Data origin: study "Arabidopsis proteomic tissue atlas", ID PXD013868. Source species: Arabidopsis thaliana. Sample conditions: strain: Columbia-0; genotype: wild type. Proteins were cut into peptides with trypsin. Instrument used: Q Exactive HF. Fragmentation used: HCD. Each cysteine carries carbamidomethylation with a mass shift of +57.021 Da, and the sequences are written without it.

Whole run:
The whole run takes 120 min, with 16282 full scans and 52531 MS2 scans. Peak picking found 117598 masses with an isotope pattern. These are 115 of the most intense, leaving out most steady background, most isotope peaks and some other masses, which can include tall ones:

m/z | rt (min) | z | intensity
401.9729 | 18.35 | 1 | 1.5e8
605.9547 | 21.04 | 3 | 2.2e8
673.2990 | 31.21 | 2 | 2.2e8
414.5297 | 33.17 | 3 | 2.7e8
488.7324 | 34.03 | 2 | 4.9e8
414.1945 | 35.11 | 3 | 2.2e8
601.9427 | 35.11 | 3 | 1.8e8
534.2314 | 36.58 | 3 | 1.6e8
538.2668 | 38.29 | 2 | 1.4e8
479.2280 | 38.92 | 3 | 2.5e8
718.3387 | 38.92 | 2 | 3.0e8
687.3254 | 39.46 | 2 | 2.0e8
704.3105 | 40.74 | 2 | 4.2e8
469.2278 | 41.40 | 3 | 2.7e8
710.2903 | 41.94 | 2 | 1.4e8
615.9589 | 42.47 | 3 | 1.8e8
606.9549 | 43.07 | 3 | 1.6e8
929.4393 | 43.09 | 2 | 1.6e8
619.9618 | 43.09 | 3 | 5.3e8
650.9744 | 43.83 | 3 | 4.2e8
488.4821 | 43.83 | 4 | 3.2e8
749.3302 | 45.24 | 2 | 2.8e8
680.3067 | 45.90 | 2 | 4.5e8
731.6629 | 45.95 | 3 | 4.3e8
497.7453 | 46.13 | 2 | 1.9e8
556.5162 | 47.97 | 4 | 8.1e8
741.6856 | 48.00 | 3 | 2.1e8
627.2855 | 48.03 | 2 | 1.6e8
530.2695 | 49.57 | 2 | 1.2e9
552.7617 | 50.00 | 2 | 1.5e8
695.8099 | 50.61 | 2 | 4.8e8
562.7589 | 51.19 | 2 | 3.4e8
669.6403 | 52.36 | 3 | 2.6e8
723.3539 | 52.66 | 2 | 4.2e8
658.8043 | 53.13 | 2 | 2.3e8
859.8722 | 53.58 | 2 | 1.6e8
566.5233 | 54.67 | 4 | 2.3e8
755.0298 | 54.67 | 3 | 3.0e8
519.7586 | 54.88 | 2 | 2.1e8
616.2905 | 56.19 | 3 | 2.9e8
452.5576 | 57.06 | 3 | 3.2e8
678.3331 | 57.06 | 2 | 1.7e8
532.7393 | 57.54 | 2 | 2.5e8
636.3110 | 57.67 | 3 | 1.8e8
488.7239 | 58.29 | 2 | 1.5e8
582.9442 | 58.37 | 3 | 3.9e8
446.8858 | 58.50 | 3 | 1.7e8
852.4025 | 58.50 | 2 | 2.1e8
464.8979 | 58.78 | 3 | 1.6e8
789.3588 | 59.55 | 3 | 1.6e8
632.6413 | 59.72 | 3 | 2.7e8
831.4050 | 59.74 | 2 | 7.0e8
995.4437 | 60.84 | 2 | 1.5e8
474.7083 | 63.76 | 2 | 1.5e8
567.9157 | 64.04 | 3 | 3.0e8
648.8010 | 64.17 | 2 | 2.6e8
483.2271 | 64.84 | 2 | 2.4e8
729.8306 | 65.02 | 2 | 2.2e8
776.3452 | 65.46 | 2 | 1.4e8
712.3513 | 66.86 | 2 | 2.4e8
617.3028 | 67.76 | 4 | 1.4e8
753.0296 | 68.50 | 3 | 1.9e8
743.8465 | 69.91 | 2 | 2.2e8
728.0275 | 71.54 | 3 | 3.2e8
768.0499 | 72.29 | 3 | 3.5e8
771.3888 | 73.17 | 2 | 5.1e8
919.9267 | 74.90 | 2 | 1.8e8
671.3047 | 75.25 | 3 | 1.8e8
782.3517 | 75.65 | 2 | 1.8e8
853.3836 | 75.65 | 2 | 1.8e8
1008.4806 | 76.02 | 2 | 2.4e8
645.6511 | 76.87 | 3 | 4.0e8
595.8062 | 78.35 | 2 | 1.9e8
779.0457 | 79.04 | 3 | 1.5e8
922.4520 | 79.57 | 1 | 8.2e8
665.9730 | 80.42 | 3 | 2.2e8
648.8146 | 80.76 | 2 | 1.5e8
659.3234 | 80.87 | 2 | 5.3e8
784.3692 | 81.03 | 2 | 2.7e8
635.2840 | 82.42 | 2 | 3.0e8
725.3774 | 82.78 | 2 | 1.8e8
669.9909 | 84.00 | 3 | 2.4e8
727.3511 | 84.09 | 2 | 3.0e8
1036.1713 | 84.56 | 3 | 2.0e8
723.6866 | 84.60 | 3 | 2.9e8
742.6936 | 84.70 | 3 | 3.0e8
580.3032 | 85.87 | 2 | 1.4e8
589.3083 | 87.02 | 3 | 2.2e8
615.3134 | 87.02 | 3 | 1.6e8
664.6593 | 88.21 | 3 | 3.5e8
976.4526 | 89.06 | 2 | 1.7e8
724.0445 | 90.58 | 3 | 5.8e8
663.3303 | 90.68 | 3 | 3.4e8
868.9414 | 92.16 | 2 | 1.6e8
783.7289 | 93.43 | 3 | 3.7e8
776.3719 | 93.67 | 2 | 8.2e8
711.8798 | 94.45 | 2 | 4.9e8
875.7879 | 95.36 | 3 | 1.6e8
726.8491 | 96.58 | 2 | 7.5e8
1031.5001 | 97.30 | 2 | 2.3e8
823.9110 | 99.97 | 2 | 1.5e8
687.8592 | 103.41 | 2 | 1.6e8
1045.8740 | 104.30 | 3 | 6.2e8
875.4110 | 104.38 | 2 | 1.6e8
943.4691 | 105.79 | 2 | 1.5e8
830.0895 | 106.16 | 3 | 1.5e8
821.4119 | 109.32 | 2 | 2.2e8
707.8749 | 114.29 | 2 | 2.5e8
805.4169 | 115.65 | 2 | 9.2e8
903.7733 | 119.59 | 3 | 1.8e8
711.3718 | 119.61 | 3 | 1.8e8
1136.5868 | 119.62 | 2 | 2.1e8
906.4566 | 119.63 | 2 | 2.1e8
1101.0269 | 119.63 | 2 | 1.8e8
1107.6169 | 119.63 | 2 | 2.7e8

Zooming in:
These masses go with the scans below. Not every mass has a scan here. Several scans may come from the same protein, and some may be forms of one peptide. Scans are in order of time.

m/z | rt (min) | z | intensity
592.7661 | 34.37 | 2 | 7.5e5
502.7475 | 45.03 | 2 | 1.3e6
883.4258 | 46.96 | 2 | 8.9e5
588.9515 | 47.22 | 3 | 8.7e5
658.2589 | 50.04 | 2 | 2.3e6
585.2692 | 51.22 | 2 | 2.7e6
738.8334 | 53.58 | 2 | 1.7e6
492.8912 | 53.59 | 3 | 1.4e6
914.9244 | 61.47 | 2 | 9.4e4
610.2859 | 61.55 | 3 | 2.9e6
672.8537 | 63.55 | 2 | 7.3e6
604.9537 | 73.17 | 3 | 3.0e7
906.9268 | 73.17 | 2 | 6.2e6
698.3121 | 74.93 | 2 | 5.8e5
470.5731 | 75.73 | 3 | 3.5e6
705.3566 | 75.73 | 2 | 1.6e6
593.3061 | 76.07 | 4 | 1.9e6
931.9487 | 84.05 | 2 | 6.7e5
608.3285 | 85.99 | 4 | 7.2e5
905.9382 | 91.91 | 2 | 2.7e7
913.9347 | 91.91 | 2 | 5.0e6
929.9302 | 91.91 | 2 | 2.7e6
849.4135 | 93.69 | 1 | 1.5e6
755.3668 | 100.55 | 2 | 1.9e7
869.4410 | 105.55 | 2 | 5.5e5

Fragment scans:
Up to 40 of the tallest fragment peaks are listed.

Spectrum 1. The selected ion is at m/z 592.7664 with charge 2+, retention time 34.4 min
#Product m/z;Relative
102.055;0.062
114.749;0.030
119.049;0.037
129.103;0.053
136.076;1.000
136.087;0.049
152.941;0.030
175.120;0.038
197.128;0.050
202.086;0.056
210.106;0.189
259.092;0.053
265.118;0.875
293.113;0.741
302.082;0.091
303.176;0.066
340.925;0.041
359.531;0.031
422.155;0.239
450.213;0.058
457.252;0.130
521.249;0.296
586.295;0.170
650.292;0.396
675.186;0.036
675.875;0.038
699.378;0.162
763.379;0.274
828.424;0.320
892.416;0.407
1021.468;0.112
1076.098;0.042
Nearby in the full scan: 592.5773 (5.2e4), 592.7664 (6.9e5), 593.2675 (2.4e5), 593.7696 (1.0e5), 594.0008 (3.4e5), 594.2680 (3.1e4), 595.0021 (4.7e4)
Peak annotations:
102.055	immonium E
136.076	immonium Y
175.120	y1
259.092	int EE
265.118	a2
293.113	b2
303.176	y2
422.155	b3
450.213	y3
457.252	y4-CH4SO
521.249	y4
586.295	y5-CH4SO
650.292	y5
699.378	y6-CH4SO
763.379	y6
828.424	y7-CH4SO
892.416	y7
1021.468	y8
Ranking:
#1 YEELEAM(+15.99)QR | secure
Source protein: Protein OBERON 4 (OBE4, Q84TI3)

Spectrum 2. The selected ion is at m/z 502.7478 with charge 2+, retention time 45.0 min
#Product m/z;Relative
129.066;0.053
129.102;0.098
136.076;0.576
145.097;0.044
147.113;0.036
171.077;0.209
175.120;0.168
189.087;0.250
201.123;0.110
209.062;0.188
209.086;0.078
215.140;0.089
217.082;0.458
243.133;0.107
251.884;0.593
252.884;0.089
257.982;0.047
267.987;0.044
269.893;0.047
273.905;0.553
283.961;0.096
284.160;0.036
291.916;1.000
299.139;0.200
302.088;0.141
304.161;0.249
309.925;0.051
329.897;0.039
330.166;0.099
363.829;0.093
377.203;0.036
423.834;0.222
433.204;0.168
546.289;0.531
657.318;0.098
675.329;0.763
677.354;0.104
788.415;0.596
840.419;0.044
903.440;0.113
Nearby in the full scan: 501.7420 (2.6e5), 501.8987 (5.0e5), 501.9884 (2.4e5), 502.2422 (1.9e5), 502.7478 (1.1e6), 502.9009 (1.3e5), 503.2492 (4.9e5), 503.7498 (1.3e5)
Peak annotations:
175.120	y1
189.087	a2
215.140	int IE-CO
217.082	b2
243.133	int IE
304.161	y2
330.166	b3
433.204	y3
546.289	y4
657.318	y5-H2O
675.329	y5
788.415	y6
903.440	y7
Ranking:
#1 TDIELEER | uncertain
#2 TDLELEER | uncertain
These differ only by I and L, which have the same mass.
Source protein: Inorganic phosphate transporter 1-1 (PHT1-1, Q8VYM2) (or a close relative)

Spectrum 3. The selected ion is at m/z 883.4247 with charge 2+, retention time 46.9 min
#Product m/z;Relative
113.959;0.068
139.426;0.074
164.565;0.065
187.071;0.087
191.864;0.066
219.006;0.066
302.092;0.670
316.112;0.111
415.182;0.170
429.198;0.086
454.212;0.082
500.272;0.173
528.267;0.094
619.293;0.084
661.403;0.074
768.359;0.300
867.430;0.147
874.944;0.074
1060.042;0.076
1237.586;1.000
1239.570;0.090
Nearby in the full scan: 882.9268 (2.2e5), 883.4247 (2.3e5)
Peak annotations:
187.071	int GE
316.112	int GEE
415.182	b4
429.198	int GEEL
500.272	a5
528.267	b5
619.293	y11²⁺
768.359	y6
867.430	y7
1237.586	y11
Ranking:
#1 VGEELPASDVPTHEER isolated at M+1 | probable
Source protein: ARF guanine-nucleotide exchange factor GNL1 (GNL1, Q9FLY5)

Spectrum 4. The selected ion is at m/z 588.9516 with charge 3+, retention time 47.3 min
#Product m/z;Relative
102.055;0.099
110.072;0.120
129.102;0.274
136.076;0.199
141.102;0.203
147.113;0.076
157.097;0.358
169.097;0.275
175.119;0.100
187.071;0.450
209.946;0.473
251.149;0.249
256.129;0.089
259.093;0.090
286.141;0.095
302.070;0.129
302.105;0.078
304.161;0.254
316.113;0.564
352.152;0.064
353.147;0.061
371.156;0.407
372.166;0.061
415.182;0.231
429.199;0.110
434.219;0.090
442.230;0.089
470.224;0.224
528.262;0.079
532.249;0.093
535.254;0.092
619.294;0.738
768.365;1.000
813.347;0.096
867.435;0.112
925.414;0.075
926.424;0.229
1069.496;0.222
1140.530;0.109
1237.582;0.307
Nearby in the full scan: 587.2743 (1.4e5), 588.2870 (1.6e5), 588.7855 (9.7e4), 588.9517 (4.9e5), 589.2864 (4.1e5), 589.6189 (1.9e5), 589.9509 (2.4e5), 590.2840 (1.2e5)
Peak annotations:
102.055	immonium E
110.072	immonium H
129.102	a2
141.102	int PA-CO
157.097	b2
169.097	int PA
175.119	y1
187.071	int GE
256.129	int PAS
259.093	int EE
286.141	b3
304.161	y2
316.113	int GEE
371.156	int PASD
415.182	b4
429.199	int GEEL
434.219	y7²⁺
470.224	int PASDV
528.262	b5
535.254	y9²⁺
619.294	y11²⁺
768.365	y6
867.435	y7
1069.496	y9
1140.530	y10
1237.582	y11
Ranking:
#1 VGEELPASDVPTHEER | secure
Source protein: ARF guanine-nucleotide exchange factor GNL1 (GNL1, Q9FLY5)

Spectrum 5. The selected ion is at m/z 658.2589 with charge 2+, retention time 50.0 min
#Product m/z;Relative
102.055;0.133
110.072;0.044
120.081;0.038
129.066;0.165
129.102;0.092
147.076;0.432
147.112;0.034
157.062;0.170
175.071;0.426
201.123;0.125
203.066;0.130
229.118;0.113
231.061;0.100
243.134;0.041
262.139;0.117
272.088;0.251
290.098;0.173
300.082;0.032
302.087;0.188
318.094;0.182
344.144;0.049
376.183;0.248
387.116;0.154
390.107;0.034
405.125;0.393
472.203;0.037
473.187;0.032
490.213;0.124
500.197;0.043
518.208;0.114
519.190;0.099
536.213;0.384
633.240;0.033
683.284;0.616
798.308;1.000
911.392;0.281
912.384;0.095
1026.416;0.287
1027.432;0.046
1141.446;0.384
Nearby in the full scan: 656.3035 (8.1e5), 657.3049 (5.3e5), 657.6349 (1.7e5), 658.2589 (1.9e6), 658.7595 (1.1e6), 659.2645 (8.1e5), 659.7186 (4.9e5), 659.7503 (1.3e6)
Peak annotations:
120.081	immonium F
129.102	y1-H2O
147.076	a2
147.112	y1
157.062	b2-H2O
175.071	b2
201.123	int DL-CO
203.066	int SD
229.118	int DL
231.061	int DD
262.139	y2
272.088	b3-H2O
290.098	b3
300.082	int SDD-H2O
318.094	int SDD
344.144	int DDL
376.183	y3
387.116	b4-H2O
390.107	int CND
405.125	b4
490.213	a5
500.197	b5-H2O
518.208	b5
519.190	y4-NH3
536.213	y4
633.240	b6
683.284	y5
798.308	y6
911.392	y7
1026.416	y8
1141.446	y9
Ranking:
#1 SSDDLDFCNDK | secure
Source protein: Protein OBERON 4 (OBE4, Q84TI3)

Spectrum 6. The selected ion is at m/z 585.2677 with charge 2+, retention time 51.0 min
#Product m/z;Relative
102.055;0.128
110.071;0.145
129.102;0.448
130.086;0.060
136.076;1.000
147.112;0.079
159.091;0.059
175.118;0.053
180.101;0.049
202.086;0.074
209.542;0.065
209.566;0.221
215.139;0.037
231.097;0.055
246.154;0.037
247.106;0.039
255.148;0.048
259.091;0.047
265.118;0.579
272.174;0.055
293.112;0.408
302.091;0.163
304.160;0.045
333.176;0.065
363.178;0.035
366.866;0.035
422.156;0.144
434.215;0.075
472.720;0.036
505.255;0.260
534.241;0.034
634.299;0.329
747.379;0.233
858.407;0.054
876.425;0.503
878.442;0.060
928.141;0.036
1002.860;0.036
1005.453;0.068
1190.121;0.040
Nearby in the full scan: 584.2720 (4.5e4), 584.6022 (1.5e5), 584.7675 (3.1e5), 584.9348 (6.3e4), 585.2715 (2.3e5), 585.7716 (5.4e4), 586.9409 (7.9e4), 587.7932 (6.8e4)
Peak annotations:
102.055	immonium E
136.076	immonium Y
175.118	y1
231.097	int EE-CO
259.091	int EE
265.118	a2
293.112	b2
422.156	b3
434.215	y3
505.255	y4
634.299	y5
747.379	y6
858.407	y7-H2O
876.425	y7
1005.453	y8
Ranking:
#1 YEELEAMQR isolated at M+1 | secure
Source protein: Protein OBERON 4 (OBE4, Q84TI3)

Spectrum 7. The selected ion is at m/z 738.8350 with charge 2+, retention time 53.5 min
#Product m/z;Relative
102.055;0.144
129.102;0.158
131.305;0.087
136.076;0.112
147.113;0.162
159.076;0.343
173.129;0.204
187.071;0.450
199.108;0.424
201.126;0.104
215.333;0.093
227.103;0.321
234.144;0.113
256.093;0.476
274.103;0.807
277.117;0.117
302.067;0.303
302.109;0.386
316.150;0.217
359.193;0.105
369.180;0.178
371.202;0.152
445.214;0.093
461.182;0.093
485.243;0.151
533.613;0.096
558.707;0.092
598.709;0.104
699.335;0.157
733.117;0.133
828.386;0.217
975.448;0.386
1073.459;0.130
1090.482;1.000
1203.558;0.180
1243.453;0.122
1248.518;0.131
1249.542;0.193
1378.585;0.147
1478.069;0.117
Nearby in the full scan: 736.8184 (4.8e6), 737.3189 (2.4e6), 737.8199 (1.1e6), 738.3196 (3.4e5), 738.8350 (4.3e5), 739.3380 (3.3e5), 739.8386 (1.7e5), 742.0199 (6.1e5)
Peak annotations:
102.055	immonium E
129.102	y1-H2O
147.113	y1
159.076	a2
187.071	b2
234.144	y2
256.093	b3-H2O
274.103	b3
277.117	int FE
316.150	int SID
369.180	b4-H2O
371.202	y3
485.243	y4
699.335	y6
828.386	y7
975.448	y8
1073.459	y9-NH3
1090.482	y9
1203.558	y10
Ranking:
#1 DASIDFEDVNHSK | secure
Source protein: Cytochrome B5 isoform C (CYTB5-C, Q9ZNV4)

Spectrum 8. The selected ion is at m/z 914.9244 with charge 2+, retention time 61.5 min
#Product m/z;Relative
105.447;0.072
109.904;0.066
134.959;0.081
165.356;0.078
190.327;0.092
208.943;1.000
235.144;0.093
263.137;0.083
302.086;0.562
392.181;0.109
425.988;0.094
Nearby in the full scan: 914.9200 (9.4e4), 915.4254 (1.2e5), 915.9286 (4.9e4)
Peak annotations:
235.144	a2
263.137	b2
392.181	b3
Ranking:
#1 YVEWSANM(+15.99)LDEEAKK | uncertain
Source protein: Ribonuclease TUDOR 2 (TSN2, Q9FLT0), if the peptide is right

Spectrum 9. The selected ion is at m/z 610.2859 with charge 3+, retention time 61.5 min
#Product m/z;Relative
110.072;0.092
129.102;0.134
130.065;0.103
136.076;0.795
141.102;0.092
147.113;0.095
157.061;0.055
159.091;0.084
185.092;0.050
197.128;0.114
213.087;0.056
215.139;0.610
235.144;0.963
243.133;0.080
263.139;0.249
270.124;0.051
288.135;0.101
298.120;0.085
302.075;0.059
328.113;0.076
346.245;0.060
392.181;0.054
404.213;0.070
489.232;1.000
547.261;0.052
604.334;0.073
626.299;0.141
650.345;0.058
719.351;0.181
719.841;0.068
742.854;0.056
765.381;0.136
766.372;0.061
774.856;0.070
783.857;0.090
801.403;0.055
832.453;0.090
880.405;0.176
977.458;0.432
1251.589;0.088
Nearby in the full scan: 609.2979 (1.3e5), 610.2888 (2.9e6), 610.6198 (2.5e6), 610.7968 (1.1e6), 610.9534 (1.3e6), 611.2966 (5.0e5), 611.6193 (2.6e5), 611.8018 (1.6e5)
Peak annotations:
129.102	y1-H2O
136.076	immonium Y
147.113	y1
159.091	immonium W
235.144	a2
263.139	b2
346.245	y3
392.181	b3
547.261	y9²⁺
604.334	y5
626.299	y11²⁺
719.351	y6
774.856	y13-H2O²⁺
783.857	y13²⁺
1251.589	y11
Ranking:
#1 YVEWSANM(+15.99)LDEEAKK | secure
Source protein: Ribonuclease TUDOR 2 (TSN2, Q9FLT0)
Apparently also in the isolation window: EIPDDFVQEK, charge 2, m/z 610.30; its peaks: b2 243.133, y3 404.213, y6 765.381, y7 880.405, y8 977.458

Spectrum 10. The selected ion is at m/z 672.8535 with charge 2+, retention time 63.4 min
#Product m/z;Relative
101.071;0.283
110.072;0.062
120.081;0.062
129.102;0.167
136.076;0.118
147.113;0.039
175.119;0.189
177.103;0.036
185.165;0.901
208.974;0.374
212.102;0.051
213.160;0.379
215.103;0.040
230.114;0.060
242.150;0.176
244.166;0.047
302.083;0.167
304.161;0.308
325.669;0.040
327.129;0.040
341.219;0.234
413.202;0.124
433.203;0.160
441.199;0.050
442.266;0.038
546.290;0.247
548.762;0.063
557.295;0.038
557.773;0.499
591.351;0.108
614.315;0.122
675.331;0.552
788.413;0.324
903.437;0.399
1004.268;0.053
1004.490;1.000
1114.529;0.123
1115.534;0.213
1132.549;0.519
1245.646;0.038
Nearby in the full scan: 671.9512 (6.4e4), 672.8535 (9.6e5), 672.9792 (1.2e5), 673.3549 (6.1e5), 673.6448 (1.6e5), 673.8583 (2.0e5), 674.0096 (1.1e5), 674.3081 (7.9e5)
Peak annotations:
101.071	immonium Q
175.119	y1
185.165	a2
212.102	int QT-H2O
213.160	b2
230.114	int QT
242.150	int LQ
304.161	y2
341.219	b3
433.203	y3
442.266	b4
546.290	y4
557.295	b5
557.773	y9-H2O²⁺
614.315	y10-H2O²⁺
675.331	y5
788.413	y6
903.437	y7
1004.490	y8
1114.529	y9-H2O
1115.534	y9-NH3
1132.549	y9
1245.646	y10
Ranking:
#1 VLQTDIELEER | uncertain
#2 VLQTDLELEER | uncertain
These differ only by I and L, which have the same mass.
Source protein: Inorganic phosphate transporter 1-1 (PHT1-1, Q8VYM2) (or a close relative)

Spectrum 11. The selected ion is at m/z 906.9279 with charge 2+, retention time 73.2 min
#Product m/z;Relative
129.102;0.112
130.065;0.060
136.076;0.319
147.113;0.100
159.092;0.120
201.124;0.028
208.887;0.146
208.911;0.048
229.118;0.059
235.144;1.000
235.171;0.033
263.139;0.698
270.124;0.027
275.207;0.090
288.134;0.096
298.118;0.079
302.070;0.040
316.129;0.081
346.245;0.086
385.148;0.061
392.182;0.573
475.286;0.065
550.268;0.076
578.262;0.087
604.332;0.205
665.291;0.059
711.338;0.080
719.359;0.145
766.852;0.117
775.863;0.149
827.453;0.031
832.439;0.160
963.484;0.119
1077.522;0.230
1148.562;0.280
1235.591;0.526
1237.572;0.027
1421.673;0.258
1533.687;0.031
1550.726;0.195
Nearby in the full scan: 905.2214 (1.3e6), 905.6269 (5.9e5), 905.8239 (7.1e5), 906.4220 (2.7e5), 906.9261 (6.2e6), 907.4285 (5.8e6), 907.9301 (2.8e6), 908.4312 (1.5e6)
Against scan 9, this peptide measures about 15.99 Da lighter. The peaks in common include that scan's b2, b3, y1, y3, y5 and y6. Shifted by that mass, divided by the ion's charge: scan 9's y11 to 1235.591, y13²⁺ to 775.863.
Peak annotations:
129.102	y1-H2O
136.076	immonium Y
147.113	y1
159.092	immonium W
201.124	int VE-CO
229.118	int VE
235.144	a2
263.139	b2
275.207	y2
288.134	int EW-CO
298.118	int EW-H2O
316.129	int EW
346.245	y3
392.182	b3
475.286	y4
550.268	a4
578.262	b4
604.332	y5
665.291	b5
711.338	y12²⁺
719.359	y6
766.852	y13-H2O²⁺
775.863	y13²⁺
832.439	y7
963.484	y8
1077.522	y9
1148.562	y10
1235.591	y11
1421.673	y12
1533.687	y13-NH3
1550.726	y13
Ranking:
#1 YVEWSANMLDEEAKK | secure
Source protein: Ribonuclease TUDOR 2 (TSN2, Q9FLT0)

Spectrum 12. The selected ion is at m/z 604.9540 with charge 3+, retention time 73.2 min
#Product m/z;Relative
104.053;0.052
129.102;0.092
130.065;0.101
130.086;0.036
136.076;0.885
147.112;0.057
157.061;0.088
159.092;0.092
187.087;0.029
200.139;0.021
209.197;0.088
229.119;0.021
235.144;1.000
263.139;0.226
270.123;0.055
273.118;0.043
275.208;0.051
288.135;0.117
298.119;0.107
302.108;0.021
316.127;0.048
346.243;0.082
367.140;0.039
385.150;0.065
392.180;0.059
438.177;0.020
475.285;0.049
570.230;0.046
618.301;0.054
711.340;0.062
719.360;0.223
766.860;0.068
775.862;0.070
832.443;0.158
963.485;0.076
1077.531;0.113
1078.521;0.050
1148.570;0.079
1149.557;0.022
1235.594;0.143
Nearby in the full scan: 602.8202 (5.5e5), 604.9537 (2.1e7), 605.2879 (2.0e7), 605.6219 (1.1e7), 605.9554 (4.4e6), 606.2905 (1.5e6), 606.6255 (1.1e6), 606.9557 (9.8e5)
The same neutral mass as scan 11, at another charge and at about the same time. Shared peaks include scan 11's y6, y7, y8, y9, y10, y11, y12²⁺ and y13²⁺.
Peak annotations:
104.053	immonium M
129.102	y1-H2O
130.086	y1-NH3
136.076	immonium Y
147.112	y1
159.092	immonium W
200.139	int AK
229.119	int VE
235.144	a2
263.139	b2
273.118	int SAN
275.208	y2
288.135	int EW-CO
298.119	int EW-H2O
316.127	int EW
346.243	y3
392.180	b3
475.285	y4
618.301	y11²⁺
711.340	y12²⁺
719.360	y6
766.860	y13-H2O²⁺
775.862	y13²⁺
832.443	y7
963.485	y8
1077.531	y9
1148.570	y10
1235.594	y11
Ranking:
#1 YVEWSANMLDEEAKK | secure
Source protein: Ribonuclease TUDOR 2 (TSN2, Q9FLT0)

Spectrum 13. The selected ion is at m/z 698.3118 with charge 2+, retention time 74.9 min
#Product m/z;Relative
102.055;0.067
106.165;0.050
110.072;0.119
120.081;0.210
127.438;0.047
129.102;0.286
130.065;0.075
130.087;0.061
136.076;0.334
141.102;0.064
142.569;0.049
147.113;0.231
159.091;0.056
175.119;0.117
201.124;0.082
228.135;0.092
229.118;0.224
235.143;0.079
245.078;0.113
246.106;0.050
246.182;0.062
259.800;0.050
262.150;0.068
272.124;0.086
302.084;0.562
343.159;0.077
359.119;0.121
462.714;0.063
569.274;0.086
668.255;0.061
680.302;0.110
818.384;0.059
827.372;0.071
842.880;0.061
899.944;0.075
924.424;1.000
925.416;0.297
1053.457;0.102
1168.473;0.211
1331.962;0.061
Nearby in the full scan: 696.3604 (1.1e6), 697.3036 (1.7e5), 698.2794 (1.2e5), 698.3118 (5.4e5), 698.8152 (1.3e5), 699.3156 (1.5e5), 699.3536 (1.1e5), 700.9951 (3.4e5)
Peak annotations:
102.055	immonium E
120.081	immonium F
159.091	immonium W
175.119	y1
228.135	b3
262.150	y2
343.159	b4
462.714	y7²⁺
680.302	y5
827.372	y6
924.424	y7
1053.457	y8
1168.473	y9
Ranking:
#1 GGIDEPFAW(+31.99)ESR | probable
Source protein: Ribonuclease TUDOR 2 (TSN2, Q9FLT0)

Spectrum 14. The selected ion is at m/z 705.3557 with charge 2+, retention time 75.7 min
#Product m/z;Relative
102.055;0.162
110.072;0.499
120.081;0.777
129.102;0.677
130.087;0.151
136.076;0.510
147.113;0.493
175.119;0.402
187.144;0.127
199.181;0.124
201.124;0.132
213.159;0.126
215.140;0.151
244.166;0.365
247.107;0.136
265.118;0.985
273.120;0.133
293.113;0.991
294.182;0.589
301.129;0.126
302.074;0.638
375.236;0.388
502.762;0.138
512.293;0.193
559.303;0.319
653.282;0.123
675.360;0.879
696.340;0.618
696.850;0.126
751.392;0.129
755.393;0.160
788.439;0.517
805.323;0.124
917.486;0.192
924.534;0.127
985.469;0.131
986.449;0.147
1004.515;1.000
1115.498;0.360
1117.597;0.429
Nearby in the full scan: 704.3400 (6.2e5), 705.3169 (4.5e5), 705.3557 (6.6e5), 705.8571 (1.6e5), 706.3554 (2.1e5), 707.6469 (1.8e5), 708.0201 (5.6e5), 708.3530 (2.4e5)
Peak annotations:
102.055	a1
110.072	immonium H
136.076	immonium Y
175.119	y1
201.124	int LS
265.118	a2
293.113	b2
301.129	int YH
375.236	y3
502.762	y8²⁺
512.293	y4
559.303	y9²⁺
675.360	y5
696.850	p-NH3²⁺
788.439	y6
917.486	y7
1004.515	y8
1117.597	y9
Ranking:
#1 EYLSEIYHSIR | secure
Source protein: ARF guanine-nucleotide exchange factor GNL1 (GNL1, Q9FLY5)

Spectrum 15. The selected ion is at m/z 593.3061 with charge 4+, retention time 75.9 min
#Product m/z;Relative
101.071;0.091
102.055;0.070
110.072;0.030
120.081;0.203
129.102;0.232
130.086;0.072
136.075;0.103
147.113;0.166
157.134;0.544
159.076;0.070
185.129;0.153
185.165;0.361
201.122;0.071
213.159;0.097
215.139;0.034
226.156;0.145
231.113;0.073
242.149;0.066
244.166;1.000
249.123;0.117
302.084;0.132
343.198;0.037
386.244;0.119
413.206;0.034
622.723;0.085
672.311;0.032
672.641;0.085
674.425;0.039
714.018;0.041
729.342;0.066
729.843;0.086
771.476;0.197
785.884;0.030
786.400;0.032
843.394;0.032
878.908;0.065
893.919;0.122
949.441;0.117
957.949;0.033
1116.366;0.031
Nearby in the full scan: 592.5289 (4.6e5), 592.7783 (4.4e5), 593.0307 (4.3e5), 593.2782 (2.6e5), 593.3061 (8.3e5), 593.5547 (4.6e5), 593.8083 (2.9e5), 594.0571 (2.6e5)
Peak annotations:
101.071	immonium Q
102.055	immonium E
129.102	y1-H2O
130.086	y1-NH3
147.113	y1
185.165	a2
213.159	b2
226.156	y2-H2O
244.166	y2
343.198	int LQT
786.400	y13²⁺
Ranking:
#1 VLQTDIELEERVEDDVKDPK | uncertain
#2 VLQTDLELEERVEDDVKDPK | uncertain
These differ only by I and L, which have the same mass.
Source protein: Inorganic phosphate transporter 1-1 (PHT1-1, Q8VYM2) (or a close relative)

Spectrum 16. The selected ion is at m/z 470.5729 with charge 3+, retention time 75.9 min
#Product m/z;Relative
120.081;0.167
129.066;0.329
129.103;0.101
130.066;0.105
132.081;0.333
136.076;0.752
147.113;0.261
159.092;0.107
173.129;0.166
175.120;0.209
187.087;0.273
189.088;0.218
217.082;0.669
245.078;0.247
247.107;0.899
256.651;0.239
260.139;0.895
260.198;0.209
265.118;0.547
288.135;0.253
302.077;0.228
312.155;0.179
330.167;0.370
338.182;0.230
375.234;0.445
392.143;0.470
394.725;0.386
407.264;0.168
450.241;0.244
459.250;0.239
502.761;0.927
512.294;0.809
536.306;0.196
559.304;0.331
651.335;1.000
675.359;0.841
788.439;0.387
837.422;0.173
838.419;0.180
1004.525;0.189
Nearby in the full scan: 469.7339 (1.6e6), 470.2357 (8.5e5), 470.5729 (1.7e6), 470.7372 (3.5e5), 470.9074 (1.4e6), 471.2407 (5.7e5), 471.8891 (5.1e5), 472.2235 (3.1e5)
Same neutral mass as scan 14, at another charge and at about the same time. Recurring here: that scan's y1, y3, y4, y5, y6, y8, y8²⁺ and y9²⁺.
Peak annotations:
136.076	immonium Y
175.120	y1
189.088	int SE-CO
217.082	int SE
256.651	y4²⁺
265.118	a2
312.155	int LSE-H2O
330.167	int LSE
338.182	y5²⁺
375.234	y3
394.725	y6²⁺
450.241	y7-H2O²⁺
459.250	y7²⁺
502.761	y8²⁺
512.294	y4
559.304	y9²⁺
675.359	y5
788.439	y6
1004.525	y8
Ranking:
#1 EYLSEIYHSIR | secure
Source protein: ARF guanine-nucleotide exchange factor GNL1 (GNL1, Q9FLY5)

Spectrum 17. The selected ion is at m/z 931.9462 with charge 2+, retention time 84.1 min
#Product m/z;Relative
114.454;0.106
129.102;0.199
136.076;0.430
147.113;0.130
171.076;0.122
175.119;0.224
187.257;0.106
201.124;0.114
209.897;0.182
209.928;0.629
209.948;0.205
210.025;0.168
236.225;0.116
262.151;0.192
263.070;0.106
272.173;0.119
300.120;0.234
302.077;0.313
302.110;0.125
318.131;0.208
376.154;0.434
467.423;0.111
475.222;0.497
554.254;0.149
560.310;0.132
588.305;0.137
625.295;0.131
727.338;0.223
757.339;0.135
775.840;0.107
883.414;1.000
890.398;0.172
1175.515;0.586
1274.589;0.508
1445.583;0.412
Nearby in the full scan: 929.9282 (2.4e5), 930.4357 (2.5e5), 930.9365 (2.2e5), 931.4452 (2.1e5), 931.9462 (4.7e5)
Peak annotations:
129.102	y1-H2O
136.076	immonium Y
147.113	y1
376.154	int IDM(+15.99)
475.222	b4
560.310	a5
588.305	b5
890.398	y8
1175.515	y11
1274.589	y12
Ranking:
#1 VIDM(+15.99)LVGDIYGGTDYSK isolated at M+1 | probable
Source protein: Pantothenate kinase 1 (PANK1, O80765)

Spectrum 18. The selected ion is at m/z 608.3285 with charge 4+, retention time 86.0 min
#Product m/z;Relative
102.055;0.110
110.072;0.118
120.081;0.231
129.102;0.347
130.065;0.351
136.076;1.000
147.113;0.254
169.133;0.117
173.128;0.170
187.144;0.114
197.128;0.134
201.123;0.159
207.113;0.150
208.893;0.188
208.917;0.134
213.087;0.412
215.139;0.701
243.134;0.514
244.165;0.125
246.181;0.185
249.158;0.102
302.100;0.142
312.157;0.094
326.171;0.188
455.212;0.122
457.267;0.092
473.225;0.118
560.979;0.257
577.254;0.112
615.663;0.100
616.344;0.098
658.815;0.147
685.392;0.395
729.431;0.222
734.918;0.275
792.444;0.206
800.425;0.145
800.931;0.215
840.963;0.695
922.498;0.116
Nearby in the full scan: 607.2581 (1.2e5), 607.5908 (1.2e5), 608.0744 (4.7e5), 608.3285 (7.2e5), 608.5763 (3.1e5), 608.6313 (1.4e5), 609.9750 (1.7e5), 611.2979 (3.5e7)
Peak annotations:
102.055	immonium E
129.102	y1-H2O
136.076	immonium Y
147.113	y1
169.133	int VP-CO
197.128	int VP
213.087	int PD
215.139	a2
243.134	b2
246.181	y2
249.158	y6³⁺
312.157	int PDV
326.171	int VPE
455.212	b4-H2O
457.267	y11³⁺
473.225	b4
560.979	y14³⁺
685.392	y11²⁺
734.918	y12²⁺
792.444	y13²⁺
840.963	y14²⁺
922.498	y15²⁺
Ranking:
#1 LEETLYPDVPERLEELKEVK isolated at M+1 | secure
Source protein: Protein OBERON 4 (OBE4, Q84TI3)

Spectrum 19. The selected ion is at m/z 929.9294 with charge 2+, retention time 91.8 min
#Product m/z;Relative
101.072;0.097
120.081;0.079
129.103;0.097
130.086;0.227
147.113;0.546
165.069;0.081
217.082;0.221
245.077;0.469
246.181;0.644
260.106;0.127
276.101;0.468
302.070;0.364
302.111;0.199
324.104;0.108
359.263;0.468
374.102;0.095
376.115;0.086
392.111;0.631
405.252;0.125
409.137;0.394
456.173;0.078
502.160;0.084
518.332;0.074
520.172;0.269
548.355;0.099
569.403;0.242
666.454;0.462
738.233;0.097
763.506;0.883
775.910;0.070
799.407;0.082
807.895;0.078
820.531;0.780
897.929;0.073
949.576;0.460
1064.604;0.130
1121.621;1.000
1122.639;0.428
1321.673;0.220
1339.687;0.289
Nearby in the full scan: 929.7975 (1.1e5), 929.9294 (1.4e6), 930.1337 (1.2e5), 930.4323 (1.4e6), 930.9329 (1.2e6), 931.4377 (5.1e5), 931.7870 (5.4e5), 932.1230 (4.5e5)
Peak annotations:
101.072	immonium Q
129.103	y1-H2O
130.086	y1-NH3
147.113	y1
217.082	a2
245.077	b2
246.181	y2
276.101	int M(+15.99)Q
359.263	y3
374.102	b3-H2O
392.111	b3
405.252	int PPPL
456.173	b4-CH4SO
502.160	b4-H2O
518.332	int PPPLL
520.172	b4
569.403	y5
666.454	y6
738.233	b5
763.506	y7
807.895	y14²⁺
820.531	y8
897.929	p-CH4SO²⁺
949.576	y9
1064.604	y10
1121.621	y11
1321.673	y12-H2O
1339.687	y12
Ranking:
#1 DEM(+15.99)QW(+31.99)GDEGPPPLLVK | probable
Source protein: Dihydroorotate dehydrogenase (quinone), mitochondrial (PYRD, P32746)

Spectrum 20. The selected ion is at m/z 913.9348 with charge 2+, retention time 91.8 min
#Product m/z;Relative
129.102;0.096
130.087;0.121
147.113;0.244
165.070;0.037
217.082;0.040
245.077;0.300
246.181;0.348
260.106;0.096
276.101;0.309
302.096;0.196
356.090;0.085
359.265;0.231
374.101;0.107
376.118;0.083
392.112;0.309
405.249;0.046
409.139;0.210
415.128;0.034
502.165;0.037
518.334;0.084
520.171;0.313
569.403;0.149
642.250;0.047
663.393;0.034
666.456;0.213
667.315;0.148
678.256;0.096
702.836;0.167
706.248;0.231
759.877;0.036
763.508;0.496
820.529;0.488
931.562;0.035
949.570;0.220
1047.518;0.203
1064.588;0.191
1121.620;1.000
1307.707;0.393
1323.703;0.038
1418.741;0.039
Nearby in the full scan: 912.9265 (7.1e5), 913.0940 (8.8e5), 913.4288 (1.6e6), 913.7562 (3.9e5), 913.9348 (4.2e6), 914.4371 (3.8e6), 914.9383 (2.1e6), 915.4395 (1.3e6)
Compared with scan 19, this peptide measures about 31.99 Da lighter. Shared peaks include scan 19's y2, y3, y5, y6, y7, y8, y9 and y11. Shifted by that mass: that scan's b5 to 706.248, y12 to 1307.707.
Peak annotations:
129.102	y1-H2O
130.087	y1-NH3
147.113	y1
217.082	a2
245.077	b2
246.181	y2
276.101	int M(+15.99)Q
302.096	int GDE
359.265	y3
374.101	b3-H2O
392.112	b3
405.249	int PPPL
502.165	b4-H2O
518.334	int PPPLL
520.171	b4
569.403	y5
642.250	b5-CH4SO
666.456	y6
678.256	a5
706.248	b5
763.508	y7
820.529	y8
931.562	y9-H2O
949.570	y9
1121.620	y11
1307.707	y12
1418.741	y13-NH3
Ranking:
#1 DEM(+15.99)QWGDEGPPPLLVK | secure
Source protein: Dihydroorotate dehydrogenase (quinone), mitochondrial (PYRD, P32746)

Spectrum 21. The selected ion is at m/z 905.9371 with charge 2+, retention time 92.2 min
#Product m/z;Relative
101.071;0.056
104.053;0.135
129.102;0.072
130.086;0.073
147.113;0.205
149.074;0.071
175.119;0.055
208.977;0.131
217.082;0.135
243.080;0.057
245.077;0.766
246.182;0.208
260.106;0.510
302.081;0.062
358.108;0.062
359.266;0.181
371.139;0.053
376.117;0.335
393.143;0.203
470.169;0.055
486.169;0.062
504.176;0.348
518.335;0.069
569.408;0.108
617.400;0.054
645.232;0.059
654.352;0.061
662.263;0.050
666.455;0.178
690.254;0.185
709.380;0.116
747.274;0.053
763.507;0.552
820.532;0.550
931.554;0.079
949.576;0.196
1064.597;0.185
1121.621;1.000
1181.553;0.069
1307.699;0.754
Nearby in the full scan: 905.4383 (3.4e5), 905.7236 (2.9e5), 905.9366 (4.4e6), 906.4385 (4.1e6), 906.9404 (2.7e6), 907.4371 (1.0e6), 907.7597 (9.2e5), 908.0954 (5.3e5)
Against scan 20, this peptide measures about 16.00 Da lighter. Shared peaks include scan 20's y3, y5, y6, y7, y8, y9, y11 and y12. Shifted by that mass: scan 20's b3 to 376.117, b4 to 504.176, b5 to 690.254.
Peak annotations:
101.071	immonium Q
104.053	immonium M
129.102	y1-H2O
130.086	y1-NH3
147.113	y1
217.082	a2
245.077	b2
246.182	y2
260.106	int MQ
358.108	b3-H2O
359.266	y3
376.117	b3
486.169	b4-H2O
504.176	b4
518.335	int PPPLL
569.408	y5
617.400	int PPPLLV
654.352	y12²⁺
662.263	a5
666.455	y6
690.254	b5
709.380	y13-H2O²⁺
747.274	b6
763.507	y7
820.532	y8
931.554	y9-H2O
949.576	y9
1064.597	y10
1121.621	y11
1307.699	y12
Ranking:
#1 DEMQWGDEGPPPLLVK | secure
Source protein: Dihydroorotate dehydrogenase (quinone), mitochondrial (PYRD, P32746)

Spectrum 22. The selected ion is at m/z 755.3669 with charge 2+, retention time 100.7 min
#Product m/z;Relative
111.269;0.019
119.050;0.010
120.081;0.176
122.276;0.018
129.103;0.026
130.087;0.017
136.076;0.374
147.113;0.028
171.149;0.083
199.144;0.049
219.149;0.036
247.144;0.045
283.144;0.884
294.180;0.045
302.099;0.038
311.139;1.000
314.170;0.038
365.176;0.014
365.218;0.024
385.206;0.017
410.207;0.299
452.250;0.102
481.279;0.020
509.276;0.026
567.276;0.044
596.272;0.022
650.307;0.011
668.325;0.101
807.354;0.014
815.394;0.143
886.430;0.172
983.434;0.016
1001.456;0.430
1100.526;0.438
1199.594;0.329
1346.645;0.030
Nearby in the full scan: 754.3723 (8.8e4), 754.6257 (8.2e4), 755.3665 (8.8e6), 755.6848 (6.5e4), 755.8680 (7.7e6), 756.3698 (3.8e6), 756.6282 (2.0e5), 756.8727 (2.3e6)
Peak annotations:
120.081	immonium F
129.103	y1-H2O
130.087	y1-NH3
136.076	immonium Y
147.113	y1
171.149	int VV-CO
199.144	int VV
219.149	int FV-CO
247.144	int FV
283.144	a2
294.180	y2
311.139	b2
314.170	int VVD
365.218	y3
385.206	int VVDA
410.207	b3
452.250	y4
481.279	a4
509.276	b4
567.276	y5
668.325	y6
815.394	y7
886.430	y8
1001.456	y9
1100.526	y10
1199.594	y11
Ranking:
#1 YFVVDAFTDSAFK | secure
Source protein: Phenazine biosynthesis PhzC/PhzF protein (DAAR2, F4JHW1)

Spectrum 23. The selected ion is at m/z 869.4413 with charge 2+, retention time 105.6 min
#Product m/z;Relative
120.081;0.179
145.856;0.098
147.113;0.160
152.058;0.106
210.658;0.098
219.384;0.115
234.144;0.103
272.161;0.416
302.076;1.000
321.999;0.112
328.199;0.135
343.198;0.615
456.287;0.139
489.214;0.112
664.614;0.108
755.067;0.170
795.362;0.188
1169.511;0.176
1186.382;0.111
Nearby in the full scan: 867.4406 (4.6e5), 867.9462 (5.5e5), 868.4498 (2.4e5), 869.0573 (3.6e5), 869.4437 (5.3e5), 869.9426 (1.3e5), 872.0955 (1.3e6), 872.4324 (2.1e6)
Peak annotations:
147.113	y1
234.144	y2
272.161	b3
343.198	b4
456.287	b5
795.362	y7
1169.511	y10
Ranking:
#1 SALAILM(+15.99)NLGM(+15.99)IDESK | probable
Source protein: Methylenetetrahydrofolate reductase (NADH) 2 (MTHFR2, O80585)

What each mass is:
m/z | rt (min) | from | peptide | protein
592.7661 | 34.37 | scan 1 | YEELEAM(+15.99)QR | OBE4
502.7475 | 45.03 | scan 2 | TDIELEER (I or L uncertain) | PHT1-1 (or a close relative)
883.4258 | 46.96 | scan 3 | VGEELPASDVPTHEER isolated at M+1 | GNL1
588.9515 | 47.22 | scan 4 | VGEELPASDVPTHEER | GNL1
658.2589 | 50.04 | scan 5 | SSDDLDFCNDK | OBE4
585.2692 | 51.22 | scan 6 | YEELEAMQR isolated at M+1 | OBE4
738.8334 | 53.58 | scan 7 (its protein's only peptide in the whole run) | DASIDFEDVNHSK | CYTB5-C (rests on one peptide)
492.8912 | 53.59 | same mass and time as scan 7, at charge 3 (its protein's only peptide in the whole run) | DASIDFEDVNHSK | CYTB5-C (rests on one peptide)
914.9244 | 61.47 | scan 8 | YVEWSANM(+15.99)LDEEAKK (uncertain) | TSN2, if the peptide is right
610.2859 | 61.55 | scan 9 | YVEWSANM(+15.99)LDEEAKK | TSN2
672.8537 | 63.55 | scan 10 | VLQTDIELEER (I or L uncertain) | PHT1-1 (or a close relative)
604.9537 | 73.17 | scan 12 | YVEWSANMLDEEAKK | TSN2
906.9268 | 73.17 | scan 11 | YVEWSANMLDEEAKK | TSN2
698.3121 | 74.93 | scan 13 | GGIDEPFAW(+31.99)ESR | TSN2
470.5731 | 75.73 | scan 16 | EYLSEIYHSIR | GNL1
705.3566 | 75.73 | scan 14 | EYLSEIYHSIR | GNL1
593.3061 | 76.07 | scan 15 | VLQTDIELEERVEDDVKDPK (I or L uncertain) | PHT1-1 (or a close relative)
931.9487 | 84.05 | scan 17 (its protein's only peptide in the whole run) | VIDM(+15.99)LVGDIYGGTDYSK isolated at M+1 | PANK1 (rests on one peptide)
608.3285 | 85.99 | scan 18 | LEETLYPDVPERLEELKEVK isolated at M+1 | OBE4
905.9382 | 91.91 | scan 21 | DEMQWGDEGPPPLLVK | PYRD
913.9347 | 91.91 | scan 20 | DEM(+15.99)QWGDEGPPPLLVK | PYRD
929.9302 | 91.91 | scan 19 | DEM(+15.99)QW(+31.99)GDEGPPPLLVK | PYRD
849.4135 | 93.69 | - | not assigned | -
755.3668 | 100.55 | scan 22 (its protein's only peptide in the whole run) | YFVVDAFTDSAFK | DAAR2 (rests on one peptide)
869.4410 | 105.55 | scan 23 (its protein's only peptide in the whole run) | SALAILM(+15.99)NLGM(+15.99)IDESK | MTHFR2 (rests on one peptide)

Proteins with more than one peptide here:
- Scans 1, 5, 6 and 18: 3 peptides of Protein OBERON 4 (OBE4, Q84TI3). These scans cover residues 6-16, 357-376 and 1122-1130 of its 1162 residues.
- Scans 2, 10 and 15: 3 peptides of Inorganic phosphate transporter 1-1 (PHT1-1, Q8VYM2). These scans cover residues 260-279 of its 524 residues. Each could also come from a close relative.
- Scans 3, 4, 14 and 16: 2 peptides of ARF guanine-nucleotide exchange factor GNL1 (GNL1, Q9FLY5). These scans cover residues 518-533 and 731-741 of its 1443 residues.
- Scans 9, 11, 12 and 13: 2 peptides of Ribonuclease TUDOR 2 (TSN2, Q9FLT0). These scans cover residues 57-68 and 335-349 of its 985 residues. Scan 8 may belong here too.